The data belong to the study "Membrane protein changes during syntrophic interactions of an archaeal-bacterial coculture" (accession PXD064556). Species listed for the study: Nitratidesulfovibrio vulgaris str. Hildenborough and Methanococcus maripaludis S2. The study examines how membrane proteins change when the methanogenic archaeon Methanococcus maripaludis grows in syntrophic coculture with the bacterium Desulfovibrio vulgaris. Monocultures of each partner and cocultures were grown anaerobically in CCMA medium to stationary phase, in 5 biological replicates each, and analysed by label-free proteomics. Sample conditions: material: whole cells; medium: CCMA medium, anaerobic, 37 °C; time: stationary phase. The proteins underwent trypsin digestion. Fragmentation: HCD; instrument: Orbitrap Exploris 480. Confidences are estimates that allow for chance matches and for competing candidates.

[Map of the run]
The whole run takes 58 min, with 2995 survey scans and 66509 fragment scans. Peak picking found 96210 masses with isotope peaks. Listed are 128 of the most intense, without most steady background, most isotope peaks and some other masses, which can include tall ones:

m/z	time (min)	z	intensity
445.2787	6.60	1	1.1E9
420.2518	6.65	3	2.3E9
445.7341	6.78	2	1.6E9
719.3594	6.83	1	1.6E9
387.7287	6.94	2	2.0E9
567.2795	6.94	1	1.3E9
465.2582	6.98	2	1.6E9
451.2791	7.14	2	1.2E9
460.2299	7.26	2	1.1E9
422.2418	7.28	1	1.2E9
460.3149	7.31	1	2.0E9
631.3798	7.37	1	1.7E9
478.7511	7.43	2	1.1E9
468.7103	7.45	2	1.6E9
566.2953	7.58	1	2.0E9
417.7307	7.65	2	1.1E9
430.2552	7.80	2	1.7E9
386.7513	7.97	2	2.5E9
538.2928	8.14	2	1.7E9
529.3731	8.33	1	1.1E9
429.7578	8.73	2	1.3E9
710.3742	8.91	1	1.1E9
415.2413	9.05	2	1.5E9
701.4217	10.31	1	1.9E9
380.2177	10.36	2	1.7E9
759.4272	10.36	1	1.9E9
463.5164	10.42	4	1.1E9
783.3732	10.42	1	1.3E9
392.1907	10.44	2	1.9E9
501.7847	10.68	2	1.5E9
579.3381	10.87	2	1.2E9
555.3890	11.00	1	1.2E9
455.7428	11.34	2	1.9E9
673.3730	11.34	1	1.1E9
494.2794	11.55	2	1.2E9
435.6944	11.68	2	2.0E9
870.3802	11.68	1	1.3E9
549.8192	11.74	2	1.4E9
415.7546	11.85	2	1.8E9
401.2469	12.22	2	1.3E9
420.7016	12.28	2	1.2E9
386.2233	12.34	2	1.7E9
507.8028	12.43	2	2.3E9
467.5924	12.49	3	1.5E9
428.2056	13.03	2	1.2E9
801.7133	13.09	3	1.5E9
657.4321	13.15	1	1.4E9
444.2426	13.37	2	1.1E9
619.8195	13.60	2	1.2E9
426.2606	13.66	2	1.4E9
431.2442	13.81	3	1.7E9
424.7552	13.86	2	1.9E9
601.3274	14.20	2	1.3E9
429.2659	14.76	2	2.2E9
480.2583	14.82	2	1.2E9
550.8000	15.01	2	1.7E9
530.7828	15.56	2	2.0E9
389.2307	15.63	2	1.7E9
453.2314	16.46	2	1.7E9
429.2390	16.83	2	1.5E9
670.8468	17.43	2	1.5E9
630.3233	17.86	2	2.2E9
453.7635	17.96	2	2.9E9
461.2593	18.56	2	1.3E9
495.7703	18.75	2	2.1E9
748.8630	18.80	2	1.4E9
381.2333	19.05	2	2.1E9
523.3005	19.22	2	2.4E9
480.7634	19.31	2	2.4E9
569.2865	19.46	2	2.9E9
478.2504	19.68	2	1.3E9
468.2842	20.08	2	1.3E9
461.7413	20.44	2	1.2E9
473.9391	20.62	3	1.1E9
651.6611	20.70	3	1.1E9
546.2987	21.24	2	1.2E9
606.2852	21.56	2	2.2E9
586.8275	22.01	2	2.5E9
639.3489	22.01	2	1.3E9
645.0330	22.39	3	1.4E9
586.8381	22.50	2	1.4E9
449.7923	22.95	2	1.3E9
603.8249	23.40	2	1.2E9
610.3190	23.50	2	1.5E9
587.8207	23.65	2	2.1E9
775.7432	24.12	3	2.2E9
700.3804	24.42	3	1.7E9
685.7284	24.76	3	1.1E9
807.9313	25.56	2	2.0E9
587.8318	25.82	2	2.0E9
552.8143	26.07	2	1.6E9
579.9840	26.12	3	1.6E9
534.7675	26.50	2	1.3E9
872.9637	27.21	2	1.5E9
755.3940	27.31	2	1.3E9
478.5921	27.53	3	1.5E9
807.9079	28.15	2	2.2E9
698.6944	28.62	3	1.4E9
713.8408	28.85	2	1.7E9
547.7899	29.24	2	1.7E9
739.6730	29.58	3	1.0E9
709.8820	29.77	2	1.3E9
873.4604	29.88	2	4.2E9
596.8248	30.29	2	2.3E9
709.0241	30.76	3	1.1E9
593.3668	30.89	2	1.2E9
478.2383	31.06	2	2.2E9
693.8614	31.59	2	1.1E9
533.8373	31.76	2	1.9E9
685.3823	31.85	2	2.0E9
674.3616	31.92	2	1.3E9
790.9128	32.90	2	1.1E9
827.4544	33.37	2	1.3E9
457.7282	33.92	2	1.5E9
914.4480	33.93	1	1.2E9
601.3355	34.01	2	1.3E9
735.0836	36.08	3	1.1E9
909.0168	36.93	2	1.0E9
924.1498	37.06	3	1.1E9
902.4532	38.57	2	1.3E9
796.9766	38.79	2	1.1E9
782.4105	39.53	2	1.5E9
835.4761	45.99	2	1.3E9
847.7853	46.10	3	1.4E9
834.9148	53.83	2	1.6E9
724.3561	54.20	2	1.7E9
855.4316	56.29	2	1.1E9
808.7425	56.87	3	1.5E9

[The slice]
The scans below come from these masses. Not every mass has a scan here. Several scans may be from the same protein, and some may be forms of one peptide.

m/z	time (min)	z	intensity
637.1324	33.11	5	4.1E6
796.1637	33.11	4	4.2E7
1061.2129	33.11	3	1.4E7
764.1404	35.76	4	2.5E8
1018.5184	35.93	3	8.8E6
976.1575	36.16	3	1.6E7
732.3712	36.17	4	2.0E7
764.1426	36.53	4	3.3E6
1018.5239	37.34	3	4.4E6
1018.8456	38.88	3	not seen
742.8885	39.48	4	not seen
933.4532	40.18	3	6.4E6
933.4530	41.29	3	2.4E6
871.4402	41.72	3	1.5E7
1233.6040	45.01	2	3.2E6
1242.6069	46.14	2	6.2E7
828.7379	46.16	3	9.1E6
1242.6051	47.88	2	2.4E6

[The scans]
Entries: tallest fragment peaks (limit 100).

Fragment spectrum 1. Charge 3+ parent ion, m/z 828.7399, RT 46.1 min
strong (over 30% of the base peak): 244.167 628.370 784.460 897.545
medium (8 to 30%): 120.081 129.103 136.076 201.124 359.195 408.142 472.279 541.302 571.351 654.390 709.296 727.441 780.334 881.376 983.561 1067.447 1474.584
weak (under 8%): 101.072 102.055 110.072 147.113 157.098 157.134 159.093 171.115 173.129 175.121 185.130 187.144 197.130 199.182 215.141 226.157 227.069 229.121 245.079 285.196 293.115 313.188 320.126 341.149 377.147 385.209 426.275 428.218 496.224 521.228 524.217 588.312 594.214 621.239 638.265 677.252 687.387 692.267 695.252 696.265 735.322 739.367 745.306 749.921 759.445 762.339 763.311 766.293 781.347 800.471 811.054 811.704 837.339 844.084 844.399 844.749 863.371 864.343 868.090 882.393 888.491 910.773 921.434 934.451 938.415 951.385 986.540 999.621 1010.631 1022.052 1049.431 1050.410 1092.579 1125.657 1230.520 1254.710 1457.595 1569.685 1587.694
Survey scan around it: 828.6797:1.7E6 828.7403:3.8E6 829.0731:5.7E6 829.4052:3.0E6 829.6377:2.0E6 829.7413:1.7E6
Peptide call: DGFGFNAATGEYEDLIGVGVIDPK
Assignment confidence: high
Other candidates: n/a
Protein: Chaperonin GroEL (groEL, Q72AL6, Nitratidesulfovibrio vulgaris)
Fragment ions: {"y8": 784.460, "y2": 244.167, "y6": 628.370, "y9": 897.545, "y1-H2O": 129.103, "Imm-F": 120.081, "Imm-Y": 136.076, "b14": 1474.584, "y3": 359.195, "y7": 727.441, "internal YED": 408.142, "b11": 1067.447, "b8": 780.334, "b9": 881.376, "b7": 709.296, "y4": 472.279, "internal DL-CO": 201.124, "y5": 571.351, "internal GVGV": 313.188, "y2-H2O": 226.157, "y1": 147.113, "b8-NH3": 763.311, "Imm-E": 102.055, "y11": 1125.657, "b7-NH3": 692.267, "b11-H2O": 1049.431, "internal EY": 293.115, "b5": 524.217, "b4": 377.147, "b9-H2O": 863.371, "internal GVID": 385.209, "internal ED": 245.079, "b3": 320.126, "b12": 1230.520, "y10": 1010.631, "internal DL": 229.121, "b6": 638.265, "internal ED-H2O": 227.069, "internal GV": 157.098, "a5": 496.224, "b6-NH3": 621.239, "internal YEDL": 521.228, "internal IG": 171.115, "y12": 1254.710}

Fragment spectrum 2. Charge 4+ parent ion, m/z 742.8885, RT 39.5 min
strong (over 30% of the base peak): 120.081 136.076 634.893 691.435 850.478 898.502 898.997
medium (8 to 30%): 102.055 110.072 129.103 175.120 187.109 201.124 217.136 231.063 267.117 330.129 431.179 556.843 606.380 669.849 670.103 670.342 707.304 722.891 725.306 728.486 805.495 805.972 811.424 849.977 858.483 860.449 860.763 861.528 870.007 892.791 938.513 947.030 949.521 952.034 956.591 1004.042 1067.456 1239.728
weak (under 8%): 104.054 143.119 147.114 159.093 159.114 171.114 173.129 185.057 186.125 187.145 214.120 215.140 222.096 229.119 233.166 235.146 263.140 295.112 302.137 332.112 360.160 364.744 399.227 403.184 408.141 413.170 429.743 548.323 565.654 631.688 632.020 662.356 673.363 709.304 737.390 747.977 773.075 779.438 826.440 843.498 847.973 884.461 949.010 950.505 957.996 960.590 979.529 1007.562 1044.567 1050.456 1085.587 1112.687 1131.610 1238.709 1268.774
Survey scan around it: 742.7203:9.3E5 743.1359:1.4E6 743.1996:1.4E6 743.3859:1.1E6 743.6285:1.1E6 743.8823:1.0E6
Relative to scan 1, this peptide measures about 484.33 Da heavier. The peaks in common include scan 1's b7 and b11. Moved by the same mass: that scan's y2 to 728.486 (y6 here), y4 to 956.591 (y8 here), y6 to 1112.687 (y10 here), y8 to 1268.774 (y12 here).
Peptide call: DGFGFNAATGEYEDLIGVGVIDPKKVTR
Assignment confidence: high
Other candidates: n/a
Protein: Chaperonin GroEL (groEL, Q72AL6, Nitratidesulfovibrio vulgaris)
Fragment ions: {"y12²⁺": 634.893, "Imm-Y": 136.076, "Imm-F": 120.081, "y13²⁺": 691.435, "y6": 728.486, "y10²⁺": 556.843, "y15²⁺": 805.495, "y16²⁺": 870.007, "y1": 175.120, "y8": 956.591, "Imm-E": 102.055, "y11²⁺": 606.380, "b11": 1067.456, "b7": 709.304, "y18-NH3²⁺": 1007.562, "y10": 1112.687, "y7": 843.498, "internal GVG": 214.120, "y19²⁺": 1044.567, "internal YED": 408.141, "y14²⁺": 747.977, "y6²⁺": 364.744, "y12": 1268.774, "internal DLIG": 399.227, "y10-NH3²⁺": 548.323}

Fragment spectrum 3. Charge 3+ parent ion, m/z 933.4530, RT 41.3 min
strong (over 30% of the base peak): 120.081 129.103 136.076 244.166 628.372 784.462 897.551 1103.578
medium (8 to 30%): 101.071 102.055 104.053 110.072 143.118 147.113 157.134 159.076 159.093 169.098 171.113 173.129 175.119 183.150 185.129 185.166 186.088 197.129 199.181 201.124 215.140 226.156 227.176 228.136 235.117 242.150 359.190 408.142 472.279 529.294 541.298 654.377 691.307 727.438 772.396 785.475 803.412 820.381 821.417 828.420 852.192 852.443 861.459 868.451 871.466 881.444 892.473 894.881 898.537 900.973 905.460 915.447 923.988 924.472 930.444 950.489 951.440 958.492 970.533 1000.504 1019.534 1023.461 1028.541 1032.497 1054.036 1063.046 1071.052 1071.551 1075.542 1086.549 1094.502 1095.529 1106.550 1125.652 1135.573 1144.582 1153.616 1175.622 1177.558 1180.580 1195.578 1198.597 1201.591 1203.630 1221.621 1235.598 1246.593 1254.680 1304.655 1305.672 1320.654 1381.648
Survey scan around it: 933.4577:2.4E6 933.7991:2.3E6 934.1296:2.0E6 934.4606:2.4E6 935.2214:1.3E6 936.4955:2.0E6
Compared with scan 1, this peptide measures about 314.14 Da heavier. The peaks in common include that scan's y2, y3, y4, y6, y7, y8, y9 and y11.
Peptide call: EGKDGFGFNAATGEYEDLIGVGVIDPK
Assignment confidence: fairly high
Other candidates: n/a
Protein: Chaperonin GroEL (groEL, Q72AL6, Nitratidesulfovibrio vulgaris)
Fragment ions: {"y1-H2O": 129.103, "y8": 784.462, "y2": 244.166, "Imm-F": 120.081, "Imm-Y": 136.076, "y9": 897.551, "y6": 628.372, "y11": 1125.652, "b17²⁺": 894.881, "a1": 102.055, "y7": 727.438, "y18²⁺": 923.988, "internal YED": 408.142, "b7": 691.307, "y12": 1254.680, "b11": 1094.502, "y3": 359.190, "b10": 1023.461, "y18-NH3²⁺": 915.447, "y1": 147.113, "a2": 159.076, "y4": 472.279, "y2-H2O": 226.156}

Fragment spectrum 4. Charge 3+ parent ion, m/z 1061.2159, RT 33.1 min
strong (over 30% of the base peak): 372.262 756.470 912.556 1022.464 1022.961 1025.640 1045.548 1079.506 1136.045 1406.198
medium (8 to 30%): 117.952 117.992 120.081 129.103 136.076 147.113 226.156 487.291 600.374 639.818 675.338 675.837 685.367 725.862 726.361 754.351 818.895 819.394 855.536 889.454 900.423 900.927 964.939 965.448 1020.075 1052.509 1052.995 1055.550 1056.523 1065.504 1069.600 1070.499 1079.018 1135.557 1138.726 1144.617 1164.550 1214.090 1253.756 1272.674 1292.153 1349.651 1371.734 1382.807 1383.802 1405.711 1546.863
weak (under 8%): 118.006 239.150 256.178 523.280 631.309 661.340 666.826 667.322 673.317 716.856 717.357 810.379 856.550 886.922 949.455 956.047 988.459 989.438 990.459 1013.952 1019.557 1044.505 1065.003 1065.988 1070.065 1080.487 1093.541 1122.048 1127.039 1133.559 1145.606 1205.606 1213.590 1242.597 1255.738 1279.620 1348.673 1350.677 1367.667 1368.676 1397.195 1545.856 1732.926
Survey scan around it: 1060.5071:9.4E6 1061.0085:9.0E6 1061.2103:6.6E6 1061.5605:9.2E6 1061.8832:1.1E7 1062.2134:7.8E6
Peptide call: VREGKDGFGFNAATGEYEDLIGVGVIDPKK
Assignment confidence: high
Other candidates: n/a
Protein: Chaperonin GroEL (groEL, Q72AL6, Nitratidesulfovibrio vulgaris)
Fragment ions: {"y3": 372.262, "y9": 912.556, "b19²⁺ M+1": 1022.961, "y7": 756.470, "b19²⁺": 1022.464, "y10": 1025.640, "prec-NH3³⁺": 1055.550, "b16²⁺ M+1": 819.394, "internal PK": 226.156, "y1-H2O": 129.103, "b20²⁺": 1079.018, "b6": 685.367, "b16²⁺": 818.895, "b18²⁺ M+1": 965.448, "y4": 487.291, "b21²⁺": 1135.557, "y12": 1253.756, "y11": 1138.726, "b17²⁺ M+1": 900.927, "b23²⁺ M+1": 1214.090, "b13²⁺ M+1": 675.837, "b13": 1349.651, "y13 M+1": 1383.802, "b13²⁺": 675.338, "b17²⁺": 900.423, "b14²⁺ M+1": 726.361, "b8": 889.454, "y13": 1382.807, "y8": 855.536, "b27²⁺": 1405.711, "b20-NH3²⁺": 1070.499, "y5": 600.374, "b12²⁺": 639.818, "y1": 147.113, "Imm-F": 120.081, "b18²⁺": 964.939, "b14²⁺": 725.862, "y14 M+1": 1546.863, "Imm-Y": 136.076, "b19-NH3²⁺": 1013.952, "b27-NH3²⁺": 1397.195, "b14-NH3²⁺": 717.357, "b16-NH3²⁺": 810.379, "b13-NH3²⁺ M+1": 667.322, "b23²⁺": 1213.590, "y14": 1545.856, "b21-NH3²⁺": 1127.039, "b2": 256.178, "b2-NH3": 239.150, "b12-NH3²⁺": 631.309, "b10": 1093.541, "b14-H2O²⁺": 716.856, "b13-NH3²⁺": 666.826}

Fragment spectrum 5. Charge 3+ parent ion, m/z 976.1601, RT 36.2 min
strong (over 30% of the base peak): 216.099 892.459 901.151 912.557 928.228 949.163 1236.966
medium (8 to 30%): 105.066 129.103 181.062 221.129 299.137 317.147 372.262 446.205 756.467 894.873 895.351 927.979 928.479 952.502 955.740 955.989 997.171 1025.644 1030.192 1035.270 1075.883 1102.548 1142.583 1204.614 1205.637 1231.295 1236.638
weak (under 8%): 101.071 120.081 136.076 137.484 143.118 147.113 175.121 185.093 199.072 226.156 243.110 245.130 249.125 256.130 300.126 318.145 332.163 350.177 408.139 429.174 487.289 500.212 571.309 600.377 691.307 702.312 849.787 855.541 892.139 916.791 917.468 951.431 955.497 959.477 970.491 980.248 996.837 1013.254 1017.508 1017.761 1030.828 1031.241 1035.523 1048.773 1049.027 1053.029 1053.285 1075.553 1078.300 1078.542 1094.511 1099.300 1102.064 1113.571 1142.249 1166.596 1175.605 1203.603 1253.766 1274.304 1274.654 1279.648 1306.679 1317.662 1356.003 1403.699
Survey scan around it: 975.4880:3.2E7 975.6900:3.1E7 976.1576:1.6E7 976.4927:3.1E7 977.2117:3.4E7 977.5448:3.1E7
Compared with scan 3, the neutral mass is about 128.12 Da heavier. Shared peaks include scan 3's b7, b11, b17²⁺ and y1. Moved by the same mass: that scan's y7 to 855.541 (y8 here), y11 to 1253.766 (y12 here).
Peptide call: EGKDGFGFNAATGEYEDLIGVGVIDPKK
Assignment confidence: fairly high
Other candidates: n/a
Protein: Chaperonin GroEL (groEL, Q72AL6, Nitratidesulfovibrio vulgaris)
Fragment ions: {"y9": 912.557, "y3": 372.262, "y7": 756.467, "y1-H2O": 129.103, "y10": 1025.644, "b17²⁺": 894.873, "y18²⁺": 952.502, "Imm-F": 120.081, "Imm-Y": 136.076, "y8": 855.541, "y1": 147.113, "b11": 1094.511, "prec-NH3³⁺": 970.491, "y4": 487.289, "b7": 691.307, "b18²⁺": 951.431, "y12": 1253.766, "y5": 600.377, "y25²⁺": 1306.679}

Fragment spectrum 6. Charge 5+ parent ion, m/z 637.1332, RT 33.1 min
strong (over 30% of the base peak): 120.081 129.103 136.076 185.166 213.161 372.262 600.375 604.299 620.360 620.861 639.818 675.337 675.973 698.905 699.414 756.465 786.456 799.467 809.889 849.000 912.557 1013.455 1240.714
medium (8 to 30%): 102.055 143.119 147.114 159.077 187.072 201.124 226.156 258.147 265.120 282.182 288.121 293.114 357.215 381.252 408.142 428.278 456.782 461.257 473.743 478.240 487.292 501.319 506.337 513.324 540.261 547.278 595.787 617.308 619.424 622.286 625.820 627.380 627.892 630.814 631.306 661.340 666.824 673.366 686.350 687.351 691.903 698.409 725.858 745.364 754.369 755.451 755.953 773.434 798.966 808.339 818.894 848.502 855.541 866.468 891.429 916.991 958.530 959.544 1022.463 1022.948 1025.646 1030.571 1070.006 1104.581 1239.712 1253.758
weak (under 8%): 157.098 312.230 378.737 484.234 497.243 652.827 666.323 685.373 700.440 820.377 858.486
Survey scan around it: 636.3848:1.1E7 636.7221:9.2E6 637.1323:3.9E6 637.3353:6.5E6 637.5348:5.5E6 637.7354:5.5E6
Same neutral mass as scan 4, in a different charge state and at about the same time. The peaks in common include scan 4's y3, y4, y5, y7, y8, y9, y10 and y12.
Peptide call: VREGKDGFGFNAATGEYEDLIGVGVIDPKK
Assignment confidence: high
Other candidates: n/a
Protein: Chaperonin GroEL (groEL, Q72AL6, Nitratidesulfovibrio vulgaris)
Fragment ions: {"y9": 912.557, "y7": 756.465, "b12²⁺": 639.818, "y3": 372.262, "b11²⁺": 604.299, "Imm-Y": 136.076, "b19-H2O²⁺": 1013.455, "Imm-F": 120.081, "b16-H2O²⁺": 809.889, "y1-H2O": 129.103, "b13²⁺": 675.337, "y5": 600.375, "y17²⁺": 916.991, "b16²⁺": 818.894, "b12-NH3²⁺": 631.306, "y14²⁺": 773.434, "y10": 1025.646, "y16²⁺": 866.468, "internal YED": 408.142, "Imm-E": 102.055, "y4": 487.292, "internal PK": 226.156, "b10²⁺": 547.278, "b11-NH3²⁺": 595.787, "b17-H2O²⁺": 891.429, "y13²⁺": 691.903, "y8": 855.541, "y10²⁺": 513.324, "b19²⁺": 1022.463, "y12²⁺": 627.380, "y9²⁺": 456.782, "internal EY": 293.114, "b15²⁺": 754.369, "b20-H2O²⁺": 1070.006, "b13-NH3²⁺": 666.824, "b15-H2O²⁺": 745.364, "b12-H2O²⁺": 630.814, "internal EG": 187.072, "internal TGE": 288.121, "internal TG": 159.077, "b14²⁺": 725.858, "y1": 147.114, "b9²⁺": 473.743, "internal EY-CO": 265.120, "y12": 1253.758, "b6": 685.373, "internal GV": 157.098, "y7²⁺": 378.737}
Likely also present: IVVSIGVPLATAIGDKPTR, charge 3, m/z 636.39; its peaks: b2 213.161, b3 312.230, y4 501.319, y6 673.366, y7 786.456, y12 1239.712

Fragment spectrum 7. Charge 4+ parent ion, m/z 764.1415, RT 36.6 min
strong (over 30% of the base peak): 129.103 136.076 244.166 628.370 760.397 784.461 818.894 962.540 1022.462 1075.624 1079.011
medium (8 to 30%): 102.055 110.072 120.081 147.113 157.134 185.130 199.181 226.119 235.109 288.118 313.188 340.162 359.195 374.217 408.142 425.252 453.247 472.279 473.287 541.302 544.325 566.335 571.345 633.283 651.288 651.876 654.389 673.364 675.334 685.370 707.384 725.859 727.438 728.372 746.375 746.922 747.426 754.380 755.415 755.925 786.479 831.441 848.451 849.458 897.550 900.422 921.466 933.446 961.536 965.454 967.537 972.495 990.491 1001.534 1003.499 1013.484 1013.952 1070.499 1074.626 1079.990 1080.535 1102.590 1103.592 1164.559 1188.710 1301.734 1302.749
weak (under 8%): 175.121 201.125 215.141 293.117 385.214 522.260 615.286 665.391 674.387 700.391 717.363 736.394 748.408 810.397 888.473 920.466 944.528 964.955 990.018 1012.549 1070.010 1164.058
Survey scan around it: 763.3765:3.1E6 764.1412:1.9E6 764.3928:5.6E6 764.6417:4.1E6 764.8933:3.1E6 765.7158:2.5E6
Against scan 4, the neutral mass is about 128.09 Da lighter. Shared peaks include scan 4's b13²⁺, b14²⁺, b16²⁺, b17²⁺, b18²⁺, b19²⁺, b20²⁺ and y1. Shifted by that mass: scan 4's y3 to 244.166 (y2 here), y4 to 359.195 (y3 here), y5 to 472.279 (y4 here), y7 to 628.370 (y6 here), y8 to 727.438 (y7 here).
Peptide call: VREGKDGFGFNAATGEYEDLIGVGVIDPK
Assignment confidence: high
Other candidates: n/a
Protein: Chaperonin GroEL (groEL, Q72AL6, Nitratidesulfovibrio vulgaris)
Fragment ions: {"b19²⁺": 1022.462, "y8": 784.461, "y2": 244.166, "b16²⁺": 818.894, "y6": 628.370, "Imm-Y": 136.076, "y1-H2O": 129.103, "b20²⁺": 1079.011, "y9": 897.550, "Imm-F": 120.081, "internal YED": 408.142, "b17²⁺": 900.422, "y7": 727.438, "y3": 359.195, "Imm-E": 102.055, "b13²⁺": 675.334, "b14²⁺": 725.859, "y5": 571.345, "b22²⁺ M+1": 1164.559, "b6": 685.370, "b18²⁺ M+1": 965.454, "b15²⁺": 754.380, "b20-NH3²⁺": 1070.499, "y27³⁺": 933.446, "y1": 147.113, "y4": 472.279, "internal GVGV": 313.188, "y19-NH3²⁺": 972.495, "b19-NH3²⁺": 1013.952, "y13-H2O²⁺": 700.391, "b20-H2O²⁺": 1070.010, "internal EY": 293.117, "y17²⁺": 888.473, "b18²⁺": 964.955, "b3": 385.214, "b22²⁺": 1164.058, "b16-NH3²⁺": 810.397}

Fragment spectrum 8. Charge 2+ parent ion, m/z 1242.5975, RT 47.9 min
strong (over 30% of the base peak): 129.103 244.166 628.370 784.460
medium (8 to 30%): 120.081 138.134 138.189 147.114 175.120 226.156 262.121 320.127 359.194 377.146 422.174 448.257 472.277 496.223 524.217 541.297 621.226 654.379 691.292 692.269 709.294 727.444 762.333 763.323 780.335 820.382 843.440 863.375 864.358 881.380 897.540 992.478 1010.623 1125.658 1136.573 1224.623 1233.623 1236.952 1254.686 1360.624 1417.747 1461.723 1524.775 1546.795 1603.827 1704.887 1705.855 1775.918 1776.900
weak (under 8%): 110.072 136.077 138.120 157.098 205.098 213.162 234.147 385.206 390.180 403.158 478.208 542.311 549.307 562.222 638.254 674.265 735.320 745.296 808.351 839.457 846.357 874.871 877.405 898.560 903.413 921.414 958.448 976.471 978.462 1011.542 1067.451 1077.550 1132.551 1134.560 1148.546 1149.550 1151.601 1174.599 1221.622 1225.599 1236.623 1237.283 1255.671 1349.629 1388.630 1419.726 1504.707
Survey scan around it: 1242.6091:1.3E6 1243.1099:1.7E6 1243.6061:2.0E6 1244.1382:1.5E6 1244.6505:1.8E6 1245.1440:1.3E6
Same neutral mass as scan 1, at another charge, but 2 min later. Shared peaks include that scan's y4, y6, y7, y8, y9, y10, y11 and y12.
Peptide call: DGFGFNAATGEYEDLIGVGVIDPK
Assignment confidence: fairly high
Other candidates: n/a
Protein: Chaperonin GroEL (groEL, Q72AL6, Nitratidesulfovibrio vulgaris)
Fragment ions: {"y2": 244.166, "y6": 628.370, "y8": 784.460, "y1-H2O": 129.103, "Imm-F": 120.081, "b7": 709.294, "y15": 1603.827, "b7-NH3": 692.269, "y9": 897.540, "b4": 377.146, "b6-NH3": 621.226, "y13": 1417.747, "y16": 1704.887, "b8": 780.335, "y3": 359.194, "y10": 1010.623, "b9-NH3": 864.358, "y1": 147.114, "y4": 472.277, "y12": 1254.686, "y11": 1125.658, "a5": 496.223, "y2-H2O": 226.156, "b9": 881.380, "b3": 320.127, "y14": 1546.795, "y17": 1775.918, "b5": 524.217, "b9-H2O": 863.375, "y7": 727.444, "internal FN": 262.121, "b8-H2O": 762.333, "b7-H2O": 691.292, "b6": 638.254, "Imm-Y": 136.077, "internal GFNA": 390.180, "b11": 1067.451, "internal GF": 205.098, "internal VI": 213.162, "internal GV": 157.098}

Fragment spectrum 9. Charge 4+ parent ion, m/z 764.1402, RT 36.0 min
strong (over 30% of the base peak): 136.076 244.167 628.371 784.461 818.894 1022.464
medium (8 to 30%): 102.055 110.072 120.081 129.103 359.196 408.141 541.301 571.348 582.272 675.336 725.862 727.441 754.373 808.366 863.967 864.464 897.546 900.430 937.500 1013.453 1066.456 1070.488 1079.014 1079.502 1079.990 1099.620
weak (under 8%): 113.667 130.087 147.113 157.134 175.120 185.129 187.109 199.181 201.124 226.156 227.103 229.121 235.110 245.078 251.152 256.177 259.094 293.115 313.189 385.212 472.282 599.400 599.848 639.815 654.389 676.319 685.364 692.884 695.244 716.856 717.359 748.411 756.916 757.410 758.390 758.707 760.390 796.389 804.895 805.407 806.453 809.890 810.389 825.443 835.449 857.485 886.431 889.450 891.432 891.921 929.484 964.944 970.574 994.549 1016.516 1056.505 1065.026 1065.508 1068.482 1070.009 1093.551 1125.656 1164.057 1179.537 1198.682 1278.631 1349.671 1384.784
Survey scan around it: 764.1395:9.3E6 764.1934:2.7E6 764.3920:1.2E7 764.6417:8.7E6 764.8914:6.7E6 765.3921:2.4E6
The same precursor as scan 7. The peaks in common include that scan's y2, y3, y4, y5, y6, y7, y8 and y9.
Peptide call: VREGKDGFGFNAATGEYEDLIGVGVIDPK
Assignment confidence: high
Other candidates: n/a
Protein: Chaperonin GroEL (groEL, Q72AL6, Nitratidesulfovibrio vulgaris)
Fragment ions: {"b19²⁺": 1022.464, "y8": 784.461, "y2": 244.167, "b16²⁺": 818.894, "y6": 628.371, "Imm-Y": 136.076, "y9": 897.546, "b20²⁺": 1079.014, "y1-H2O": 129.103, "Imm-E": 102.055, "Imm-F": 120.081, "b17²⁺": 900.430, "y7": 727.441, "internal YED": 408.141, "y3": 359.196, "b13²⁺": 675.336, "b14²⁺": 725.862, "b19-H2O²⁺": 1013.453, "b20-NH3²⁺": 1070.488, "y5": 571.348, "b15²⁺": 754.373, "y1": 147.113, "y4": 472.282, "internal EY": 293.115, "b18²⁺": 964.944, "b16-NH3²⁺": 810.389, "b12²⁺": 639.815, "y2-H2O": 226.156, "b6": 685.364, "b16-H2O²⁺": 809.890, "b22²⁺": 1164.057, "b14-NH3²⁺": 717.359, "internal DL-CO": 201.124, "internal GVGV": 313.189, "b20-H2O²⁺": 1070.009, "internal GVID": 385.212, "b14-H2O²⁺": 716.856, "b8": 889.450, "y1-NH3": 130.087, "b13": 1349.671, "internal ED": 245.078, "internal DL": 229.121, "y11": 1125.656, "b2": 256.177, "b17-NH3²⁺": 891.921, "b12": 1278.631, "b10": 1093.551, "b17-H2O²⁺": 891.432}

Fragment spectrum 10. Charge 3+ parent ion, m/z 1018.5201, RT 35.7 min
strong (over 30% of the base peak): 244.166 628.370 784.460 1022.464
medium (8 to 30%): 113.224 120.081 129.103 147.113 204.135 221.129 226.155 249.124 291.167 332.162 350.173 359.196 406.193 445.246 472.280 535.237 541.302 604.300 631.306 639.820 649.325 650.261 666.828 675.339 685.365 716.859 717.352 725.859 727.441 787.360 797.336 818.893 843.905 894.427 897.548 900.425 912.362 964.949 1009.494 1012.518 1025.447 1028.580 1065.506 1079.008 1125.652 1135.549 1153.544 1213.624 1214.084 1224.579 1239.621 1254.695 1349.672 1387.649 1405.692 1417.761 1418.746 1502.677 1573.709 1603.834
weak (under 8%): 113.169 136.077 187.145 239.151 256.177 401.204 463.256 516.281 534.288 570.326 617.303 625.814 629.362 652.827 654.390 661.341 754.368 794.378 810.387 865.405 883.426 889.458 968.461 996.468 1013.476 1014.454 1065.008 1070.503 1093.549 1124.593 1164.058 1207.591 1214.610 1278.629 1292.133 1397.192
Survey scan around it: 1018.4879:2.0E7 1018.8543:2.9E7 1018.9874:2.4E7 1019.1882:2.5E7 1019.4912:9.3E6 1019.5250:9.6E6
The same neutral mass as scan 7, in a different charge state. Shared peaks include scan 7's y1, y2, y3, y4, y6, y7, y8 and y9.
Peptide call: VREGKDGFGFNAATGEYEDLIGVGVIDPK
Assignment confidence: high
Other candidates: n/a
Protein: Chaperonin GroEL (groEL, Q72AL6, Nitratidesulfovibrio vulgaris)
Fragment ions: {"y2": 244.166, "y8": 784.460, "b19²⁺": 1022.464, "y6": 628.370, "y9": 897.548, "b16²⁺": 818.893, "b27²⁺": 1405.692, "y11": 1125.652, "b20²⁺": 1079.008, "b6": 685.365, "y12": 1254.695, "b21²⁺": 1135.549, "b17²⁺": 900.425, "y1-H2O": 129.103, "b18²⁺": 964.949, "b14²⁺": 725.859, "b13²⁺": 675.339, "y3": 359.196, "b12-NH3²⁺": 631.306, "b13": 1349.672, "b12²⁺": 639.820, "y1": 147.113, "y13": 1417.761, "Imm-F": 120.081, "prec-H2O³⁺": 1012.518, "y7": 727.441, "b13-NH3²⁺": 666.828, "y4": 472.280, "b11²⁺": 604.300, "b14-H2O²⁺": 716.859, "y2-H2O": 226.155, "y15": 1603.834, "b14-NH3²⁺": 717.352, "b20-NH3²⁺": 1070.503, "b22²⁺": 1164.058, "b15²⁺": 754.368, "b8": 889.458, "b11": 1207.591, "b16-NH3²⁺": 810.387, "b10": 1093.549, "Imm-Y": 136.077, "b27-NH3²⁺": 1397.192, "b2": 256.177, "b12": 1278.629, "b2-NH3": 239.151}
Likely also present: TFTIADYAKLDFDEDSGK, charge 2, m/z 1018.48; its peaks: y2 204.135, b2 249.124, y3 291.167, b3 350.173, y4 406.193, b4 463.256, y5 535.237, b6 649.325, y6 650.261, y7 797.336, b8 883.426, y8 912.362, y9 1025.447, y10 1153.544, y11 1224.579, y12 1387.649, y13 1502.677, y14 1573.709

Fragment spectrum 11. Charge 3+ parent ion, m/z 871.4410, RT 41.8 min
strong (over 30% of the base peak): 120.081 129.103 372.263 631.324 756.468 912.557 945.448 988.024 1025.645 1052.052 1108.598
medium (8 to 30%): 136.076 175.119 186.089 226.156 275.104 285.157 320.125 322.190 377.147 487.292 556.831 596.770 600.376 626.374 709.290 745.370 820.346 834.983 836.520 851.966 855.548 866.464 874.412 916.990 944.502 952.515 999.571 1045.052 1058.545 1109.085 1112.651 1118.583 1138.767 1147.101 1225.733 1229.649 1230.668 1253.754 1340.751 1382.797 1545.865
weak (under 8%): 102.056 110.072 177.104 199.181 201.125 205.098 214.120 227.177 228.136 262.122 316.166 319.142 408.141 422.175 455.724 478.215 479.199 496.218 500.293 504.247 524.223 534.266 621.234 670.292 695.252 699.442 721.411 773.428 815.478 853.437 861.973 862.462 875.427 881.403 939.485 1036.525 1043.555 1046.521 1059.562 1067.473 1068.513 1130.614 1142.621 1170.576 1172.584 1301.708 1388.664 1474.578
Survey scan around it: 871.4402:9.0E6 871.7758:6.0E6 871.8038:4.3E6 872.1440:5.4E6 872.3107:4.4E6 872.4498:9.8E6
Compared with scan 1, this peptide measures about 128.10 Da heavier. Shared peaks include scan 1's b3, b4, b5, b7 and b14. Moved by the same mass: scan 1's y2 to 372.263 (y3 here), y3 to 487.292 (y4 here), y4 to 600.376 (y5 here), y5 to 699.442 (y6 here), y6 to 756.468 (y7 here).
Peptide call: DGFGFNAATGEYEDLIGVGVIDPKK
Assignment confidence: high
Other candidates: n/a
Protein: Chaperonin GroEL (groEL, Q72AL6, Nitratidesulfovibrio vulgaris)
Fragment ions: {"Imm-F": 120.081, "y9": 912.557, "y3": 372.263, "y7": 756.468, "y19²⁺": 988.024, "y10": 1025.645, "y1-H2O": 129.103, "Imm-Y": 136.076, "y18²⁺": 952.515, "y17²⁺": 916.990, "y20²⁺": 1045.052, "b4": 377.147, "y4": 487.292, "b3": 320.125, "y22²⁺": 1147.101, "y8": 855.548, "internal PK": 226.156, "y5": 600.376, "y12": 1253.754, "y16²⁺": 866.464, "y13": 1382.797, "y21²⁺": 1118.583, "b7": 709.290, "y14": 1545.865, "internal NA": 186.089, "b14": 1474.578, "internal FN": 262.122, "internal GVG": 214.120, "internal GFN": 319.142, "internal LI": 227.177, "y6": 699.442, "Imm-E": 102.056, "internal YED": 408.141, "b5": 524.223, "b6-NH3": 621.234, "y20-NH3²⁺": 1036.525, "internal GF": 205.098, "internal GF-CO": 177.104, "internal LI-CO": 199.181, "y14²⁺": 773.428}
Likely also present: VDVGRVPLYLLDTNIAENPPDFR, charge 3, m/z 871.80; its peaks: y1 175.119, y2 322.190, y5 631.324, y6 745.370, y7 874.412, y8 945.448, b9 999.571, b10 1112.651, y10 1172.584, b11 1225.733

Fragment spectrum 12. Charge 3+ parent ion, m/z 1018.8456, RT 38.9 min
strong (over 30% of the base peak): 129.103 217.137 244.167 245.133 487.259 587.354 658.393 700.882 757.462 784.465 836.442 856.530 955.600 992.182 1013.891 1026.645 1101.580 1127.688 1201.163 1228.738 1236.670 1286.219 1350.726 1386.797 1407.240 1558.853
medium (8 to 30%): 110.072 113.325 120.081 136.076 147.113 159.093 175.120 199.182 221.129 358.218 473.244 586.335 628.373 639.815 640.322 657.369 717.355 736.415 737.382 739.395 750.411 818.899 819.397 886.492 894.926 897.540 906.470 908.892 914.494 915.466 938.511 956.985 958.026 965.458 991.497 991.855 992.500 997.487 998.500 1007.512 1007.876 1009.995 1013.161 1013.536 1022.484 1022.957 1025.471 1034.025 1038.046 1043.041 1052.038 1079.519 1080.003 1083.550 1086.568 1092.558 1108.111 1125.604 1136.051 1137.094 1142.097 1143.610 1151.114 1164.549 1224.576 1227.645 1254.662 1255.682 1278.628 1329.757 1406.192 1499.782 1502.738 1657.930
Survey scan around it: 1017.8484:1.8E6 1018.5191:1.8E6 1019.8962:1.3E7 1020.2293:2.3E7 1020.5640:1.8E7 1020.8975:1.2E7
Peptide call: VREGKDGFGFN(deam)AATGEYEDLIGVGVIDPK
Assignment confidence: very low
Other candidates: n/a
Protein: Chaperonin GroEL (groEL, Q72AL6, Nitratidesulfovibrio vulgaris), if the peptide is right
Fragment ions: {"y2": 244.167, "y12-H2O": 1236.670, "y1-H2O": 129.103, "y8": 784.465, "y13-NH3²⁺": 700.882, "Imm-F": 120.081, "b19²⁺": 1022.957, "b20²⁺": 1079.519, "Imm-Y": 136.076, "b27²⁺": 1406.192, "y6": 628.373, "y18-NH3²⁺": 915.466, "b16²⁺": 819.397, "y9": 897.540, "y1": 147.113, "prec-NH3³⁺": 1013.161, "b12²⁺": 640.322, "b18²⁺": 965.458, "b14-H2O²⁺": 717.355, "y21²⁺": 1083.550, "b22²⁺": 1164.549, "b21²⁺": 1136.051}

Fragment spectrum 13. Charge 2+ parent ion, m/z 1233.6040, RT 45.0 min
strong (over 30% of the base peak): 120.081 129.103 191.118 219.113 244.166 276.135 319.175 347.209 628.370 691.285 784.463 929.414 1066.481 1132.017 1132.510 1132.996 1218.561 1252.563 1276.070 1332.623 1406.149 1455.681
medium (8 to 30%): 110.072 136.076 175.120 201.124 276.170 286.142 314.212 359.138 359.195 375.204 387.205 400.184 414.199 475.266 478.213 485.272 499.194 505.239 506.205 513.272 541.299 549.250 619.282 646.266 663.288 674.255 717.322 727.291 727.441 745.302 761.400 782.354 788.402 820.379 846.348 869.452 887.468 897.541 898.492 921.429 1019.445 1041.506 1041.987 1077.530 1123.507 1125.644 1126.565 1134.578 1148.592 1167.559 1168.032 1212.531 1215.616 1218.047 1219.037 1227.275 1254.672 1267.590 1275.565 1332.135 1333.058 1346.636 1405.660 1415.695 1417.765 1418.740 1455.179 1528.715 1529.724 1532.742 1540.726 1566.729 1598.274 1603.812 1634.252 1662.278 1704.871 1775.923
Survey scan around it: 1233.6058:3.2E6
Relative to scan 8, this peptide measures about 17.99 Da lighter. The peaks in common include scan 8's y7, y8, y9, y11, y13, y15, y16 and y17.
Peptide call: D(-h2o)GFGFNAATGEYEDLIGVGVIDPK
Assignment confidence: fairly high
Other candidates: n/a
Protein: Chaperonin GroEL (groEL, Q72AL6, Nitratidesulfovibrio vulgaris)
Fragment ions: {"y2": 244.166, "y8": 784.463, "y6": 628.370, "y1-H2O": 129.103, "Imm-F": 120.081, "b7": 691.285, "a5": 478.213, "Imm-Y": 136.076, "y9": 897.541, "y15": 1603.812, "b7-NH3": 674.255, "y3": 359.195, "b4": 359.138, "y16": 1704.871, "b8-NH3": 745.302, "y13": 1417.765, "y11": 1125.644, "y17": 1775.923, "b5": 506.205, "b9-NH3": 846.348, "y7": 727.441, "a7": 663.288}

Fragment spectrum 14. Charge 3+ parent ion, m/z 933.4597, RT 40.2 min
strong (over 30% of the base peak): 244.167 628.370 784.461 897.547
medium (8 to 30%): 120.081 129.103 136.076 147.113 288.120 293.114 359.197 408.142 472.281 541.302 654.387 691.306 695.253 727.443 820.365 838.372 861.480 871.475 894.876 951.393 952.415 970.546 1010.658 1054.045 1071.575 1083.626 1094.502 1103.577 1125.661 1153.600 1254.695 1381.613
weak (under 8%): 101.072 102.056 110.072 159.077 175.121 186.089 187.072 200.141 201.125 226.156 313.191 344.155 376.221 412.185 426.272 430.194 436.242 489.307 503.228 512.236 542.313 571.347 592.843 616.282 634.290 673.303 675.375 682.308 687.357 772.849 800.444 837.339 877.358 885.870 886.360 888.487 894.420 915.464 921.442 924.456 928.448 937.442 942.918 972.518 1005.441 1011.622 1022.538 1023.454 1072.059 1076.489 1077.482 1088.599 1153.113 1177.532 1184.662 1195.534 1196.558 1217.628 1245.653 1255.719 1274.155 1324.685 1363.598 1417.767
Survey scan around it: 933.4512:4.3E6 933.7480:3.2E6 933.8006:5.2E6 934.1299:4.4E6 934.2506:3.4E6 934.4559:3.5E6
The same precursor as scan 3. Shared peaks include scan 3's y3, y4, y6, y7, y8, y9, y11 and y12.
Peptide call: EGKDGFGFNAATGEYEDLIGVGVIDPK
Assignment confidence: high
Other candidates: n/a
Protein: Chaperonin GroEL (groEL, Q72AL6, Nitratidesulfovibrio vulgaris)
Fragment ions: {"y8": 784.461, "y2": 244.167, "y9": 897.547, "y6": 628.370, "y1-H2O": 129.103, "Imm-Y": 136.076, "y11": 1125.661, "b17²⁺": 894.876, "Imm-F": 120.081, "y7": 727.443, "b11": 1094.502, "internal YED": 408.142, "y12": 1254.695, "y3": 359.197, "b7": 691.306, "b9": 952.415, "b14": 1381.613, "b8-H2O": 820.365, "y1": 147.113, "b8": 838.372, "internal TGE": 288.120, "y4": 472.281, "internal EY": 293.114, "b10": 1023.454, "b11-NH3": 1077.482, "y2-H2O": 226.156, "b12": 1195.534, "b6": 634.290, "b11-H2O": 1076.489, "internal GVGV": 313.191, "b12-H2O": 1177.532, "internal NA": 186.089, "a2": 159.077, "b18-NH3²⁺": 942.918, "a1": 102.056, "b10-H2O": 1005.441, "b14-H2O": 1363.598, "b7-H2O": 673.303, "y13": 1417.767, "b17-H2O²⁺": 885.870, "b4": 430.194, "b10-H2O²⁺": 503.228, "b17-NH3²⁺": 886.360, "y5": 571.347, "b4-H2O": 412.185, "b14-H2O²⁺": 682.308, "b6-H2O": 616.282, "y18-NH3²⁺": 915.464, "b15²⁺": 772.849, "b2": 187.072, "b10²⁺": 512.236}
Likely also present: KAMLQDIAVLTGGQVVSEDM(ox)GIKLENISVADLGTAK, charge 4, m/z 933.50; its peaks: b2 200.141, y4 376.221, y5 489.307, y7 675.375, b6 687.357, b8 871.475, b9 970.546, b10 1083.626, y11 1088.599

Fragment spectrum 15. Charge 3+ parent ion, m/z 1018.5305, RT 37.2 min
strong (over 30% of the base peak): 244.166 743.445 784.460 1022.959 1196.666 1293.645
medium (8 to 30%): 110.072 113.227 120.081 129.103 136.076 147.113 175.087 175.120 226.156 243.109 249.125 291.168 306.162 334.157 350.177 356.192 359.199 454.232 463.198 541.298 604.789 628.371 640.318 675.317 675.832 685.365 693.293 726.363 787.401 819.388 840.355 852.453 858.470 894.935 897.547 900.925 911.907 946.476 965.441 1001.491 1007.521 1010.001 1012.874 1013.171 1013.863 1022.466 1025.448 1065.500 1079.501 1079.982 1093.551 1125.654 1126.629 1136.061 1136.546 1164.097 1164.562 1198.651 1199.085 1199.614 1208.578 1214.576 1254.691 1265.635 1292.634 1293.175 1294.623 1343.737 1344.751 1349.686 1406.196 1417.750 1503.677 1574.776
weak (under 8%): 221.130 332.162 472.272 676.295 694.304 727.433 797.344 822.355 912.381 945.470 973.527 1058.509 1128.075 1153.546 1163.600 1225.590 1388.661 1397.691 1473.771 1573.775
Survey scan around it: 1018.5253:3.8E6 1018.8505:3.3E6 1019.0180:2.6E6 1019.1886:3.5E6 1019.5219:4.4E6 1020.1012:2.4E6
The same precursor as scan 10, but 2 min later. The peaks in common include that scan's y4, y6, y7, y8, y9, y11, y12 and y13.
Peptide call: VREGKDGFGFNAATGEYEDLIGVGVIDPK
Assignment confidence: fairly high
Other candidates: n/a
Protein: Chaperonin GroEL (groEL, Q72AL6, Nitratidesulfovibrio vulgaris)
Fragment ions: {"y2": 244.166, "y8": 784.460, "y1-H2O": 129.103, "y9": 897.547, "y6": 628.371, "Imm-F": 120.081, "b6": 685.365, "y1": 147.113, "y11": 1125.654, "b13": 1349.686, "y12": 1254.691, "b10": 1093.551, "y2-H2O": 226.156, "y3": 359.199, "Imm-Y": 136.076, "b19²⁺": 1022.466, "y13": 1417.750, "b9": 946.476, "y7": 727.433, "y4": 472.272}

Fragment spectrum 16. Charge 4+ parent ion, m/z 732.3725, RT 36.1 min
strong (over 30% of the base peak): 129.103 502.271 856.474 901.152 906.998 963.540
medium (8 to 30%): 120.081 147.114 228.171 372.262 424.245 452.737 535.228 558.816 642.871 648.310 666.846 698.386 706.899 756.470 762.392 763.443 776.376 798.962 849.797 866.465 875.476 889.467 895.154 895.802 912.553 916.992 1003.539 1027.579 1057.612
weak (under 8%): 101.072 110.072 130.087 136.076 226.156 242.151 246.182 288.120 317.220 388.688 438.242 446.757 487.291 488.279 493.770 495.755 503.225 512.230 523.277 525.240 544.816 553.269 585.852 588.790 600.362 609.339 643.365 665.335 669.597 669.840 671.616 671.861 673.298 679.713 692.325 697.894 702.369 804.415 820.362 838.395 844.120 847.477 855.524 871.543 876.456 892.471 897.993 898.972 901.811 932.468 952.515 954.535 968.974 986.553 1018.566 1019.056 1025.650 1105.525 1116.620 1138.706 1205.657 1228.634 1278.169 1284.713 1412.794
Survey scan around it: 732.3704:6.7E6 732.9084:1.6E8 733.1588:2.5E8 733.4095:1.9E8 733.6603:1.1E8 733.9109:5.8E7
Same neutral mass as scan 5, in a different charge state and at about the same time. The peaks in common include scan 5's y3, y4, y5, y7, y8, y9, y10 and y18²⁺.
Peptide call: EGKDGFGFNAATGEYEDLIGVGVIDPKK
Assignment confidence: fairly high
Other candidates: n/a
Protein: Chaperonin GroEL (groEL, Q72AL6, Nitratidesulfovibrio vulgaris)
Fragment ions: {"y1-H2O": 129.103, "y9": 912.553, "y7": 756.470, "y3": 372.262, "Imm-F": 120.081, "y1": 147.114, "y17²⁺": 916.992, "y16²⁺": 866.465, "y10": 1025.650, "y18²⁺": 952.515, "b22-H2O²⁺": 1105.525, "b10²⁺": 512.230, "b10-H2O²⁺": 503.225, "y1-NH3": 130.087, "y5": 600.362, "Imm-Y": 136.076, "y8": 855.524, "y11": 1138.706, "b7-H2O": 673.298, "y4": 487.291, "b8-H2O": 820.362}
Likely also present: VKPGHGGEIQLTDALQNLADDRGLLAVK, charge 4, m/z 732.91; its peaks: b2 228.171, y2 246.182, y3 317.220, b8 762.392, y8 871.543, b9 875.476, b10 1003.539, b11 1116.620, y13 1412.794

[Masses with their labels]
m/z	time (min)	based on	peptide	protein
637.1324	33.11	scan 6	VREGKDGFGFNAATGEYEDLIGVGVIDPKK	groEL
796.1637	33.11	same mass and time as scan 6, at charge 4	VREGKDGFGFNAATGEYEDLIGVGVIDPKK	groEL
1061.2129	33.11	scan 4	VREGKDGFGFNAATGEYEDLIGVGVIDPKK	groEL
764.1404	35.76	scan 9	VREGKDGFGFNAATGEYEDLIGVGVIDPK	groEL
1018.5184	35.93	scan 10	VREGKDGFGFNAATGEYEDLIGVGVIDPK	groEL
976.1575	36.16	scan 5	EGKDGFGFNAATGEYEDLIGVGVIDPKK	groEL
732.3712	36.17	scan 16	EGKDGFGFNAATGEYEDLIGVGVIDPKK	groEL
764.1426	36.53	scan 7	VREGKDGFGFNAATGEYEDLIGVGVIDPK	groEL
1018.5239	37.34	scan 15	VREGKDGFGFNAATGEYEDLIGVGVIDPK	groEL
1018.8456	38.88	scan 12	VREGKDGFGFN(deam)AATGEYEDLIGVGVIDPK (only a guess)	groEL, if the peptide is right
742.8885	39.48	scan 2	DGFGFNAATGEYEDLIGVGVIDPKKVTR	groEL
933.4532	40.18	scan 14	EGKDGFGFNAATGEYEDLIGVGVIDPK	groEL
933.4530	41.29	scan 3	EGKDGFGFNAATGEYEDLIGVGVIDPK	groEL
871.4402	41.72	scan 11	DGFGFNAATGEYEDLIGVGVIDPKK	groEL
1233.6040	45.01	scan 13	D(-h2o)GFGFNAATGEYEDLIGVGVIDPK	groEL
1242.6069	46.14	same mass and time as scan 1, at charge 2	DGFGFNAATGEYEDLIGVGVIDPK	groEL
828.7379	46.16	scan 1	DGFGFNAATGEYEDLIGVGVIDPK	groEL
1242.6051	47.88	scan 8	DGFGFNAATGEYEDLIGVGVIDPK	groEL

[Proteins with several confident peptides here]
- Scans 1, 2, 3, 4, 5, 6, 7, 8, 9, 10, 11, 13, 14, 15 and 16: 7 peptides of Chaperonin GroEL (groEL, Q72AL6, Nitratidesulfovibrio vulgaris). These scans cover residues 469-501 of its 547 residues. Scan 12 may belong here too.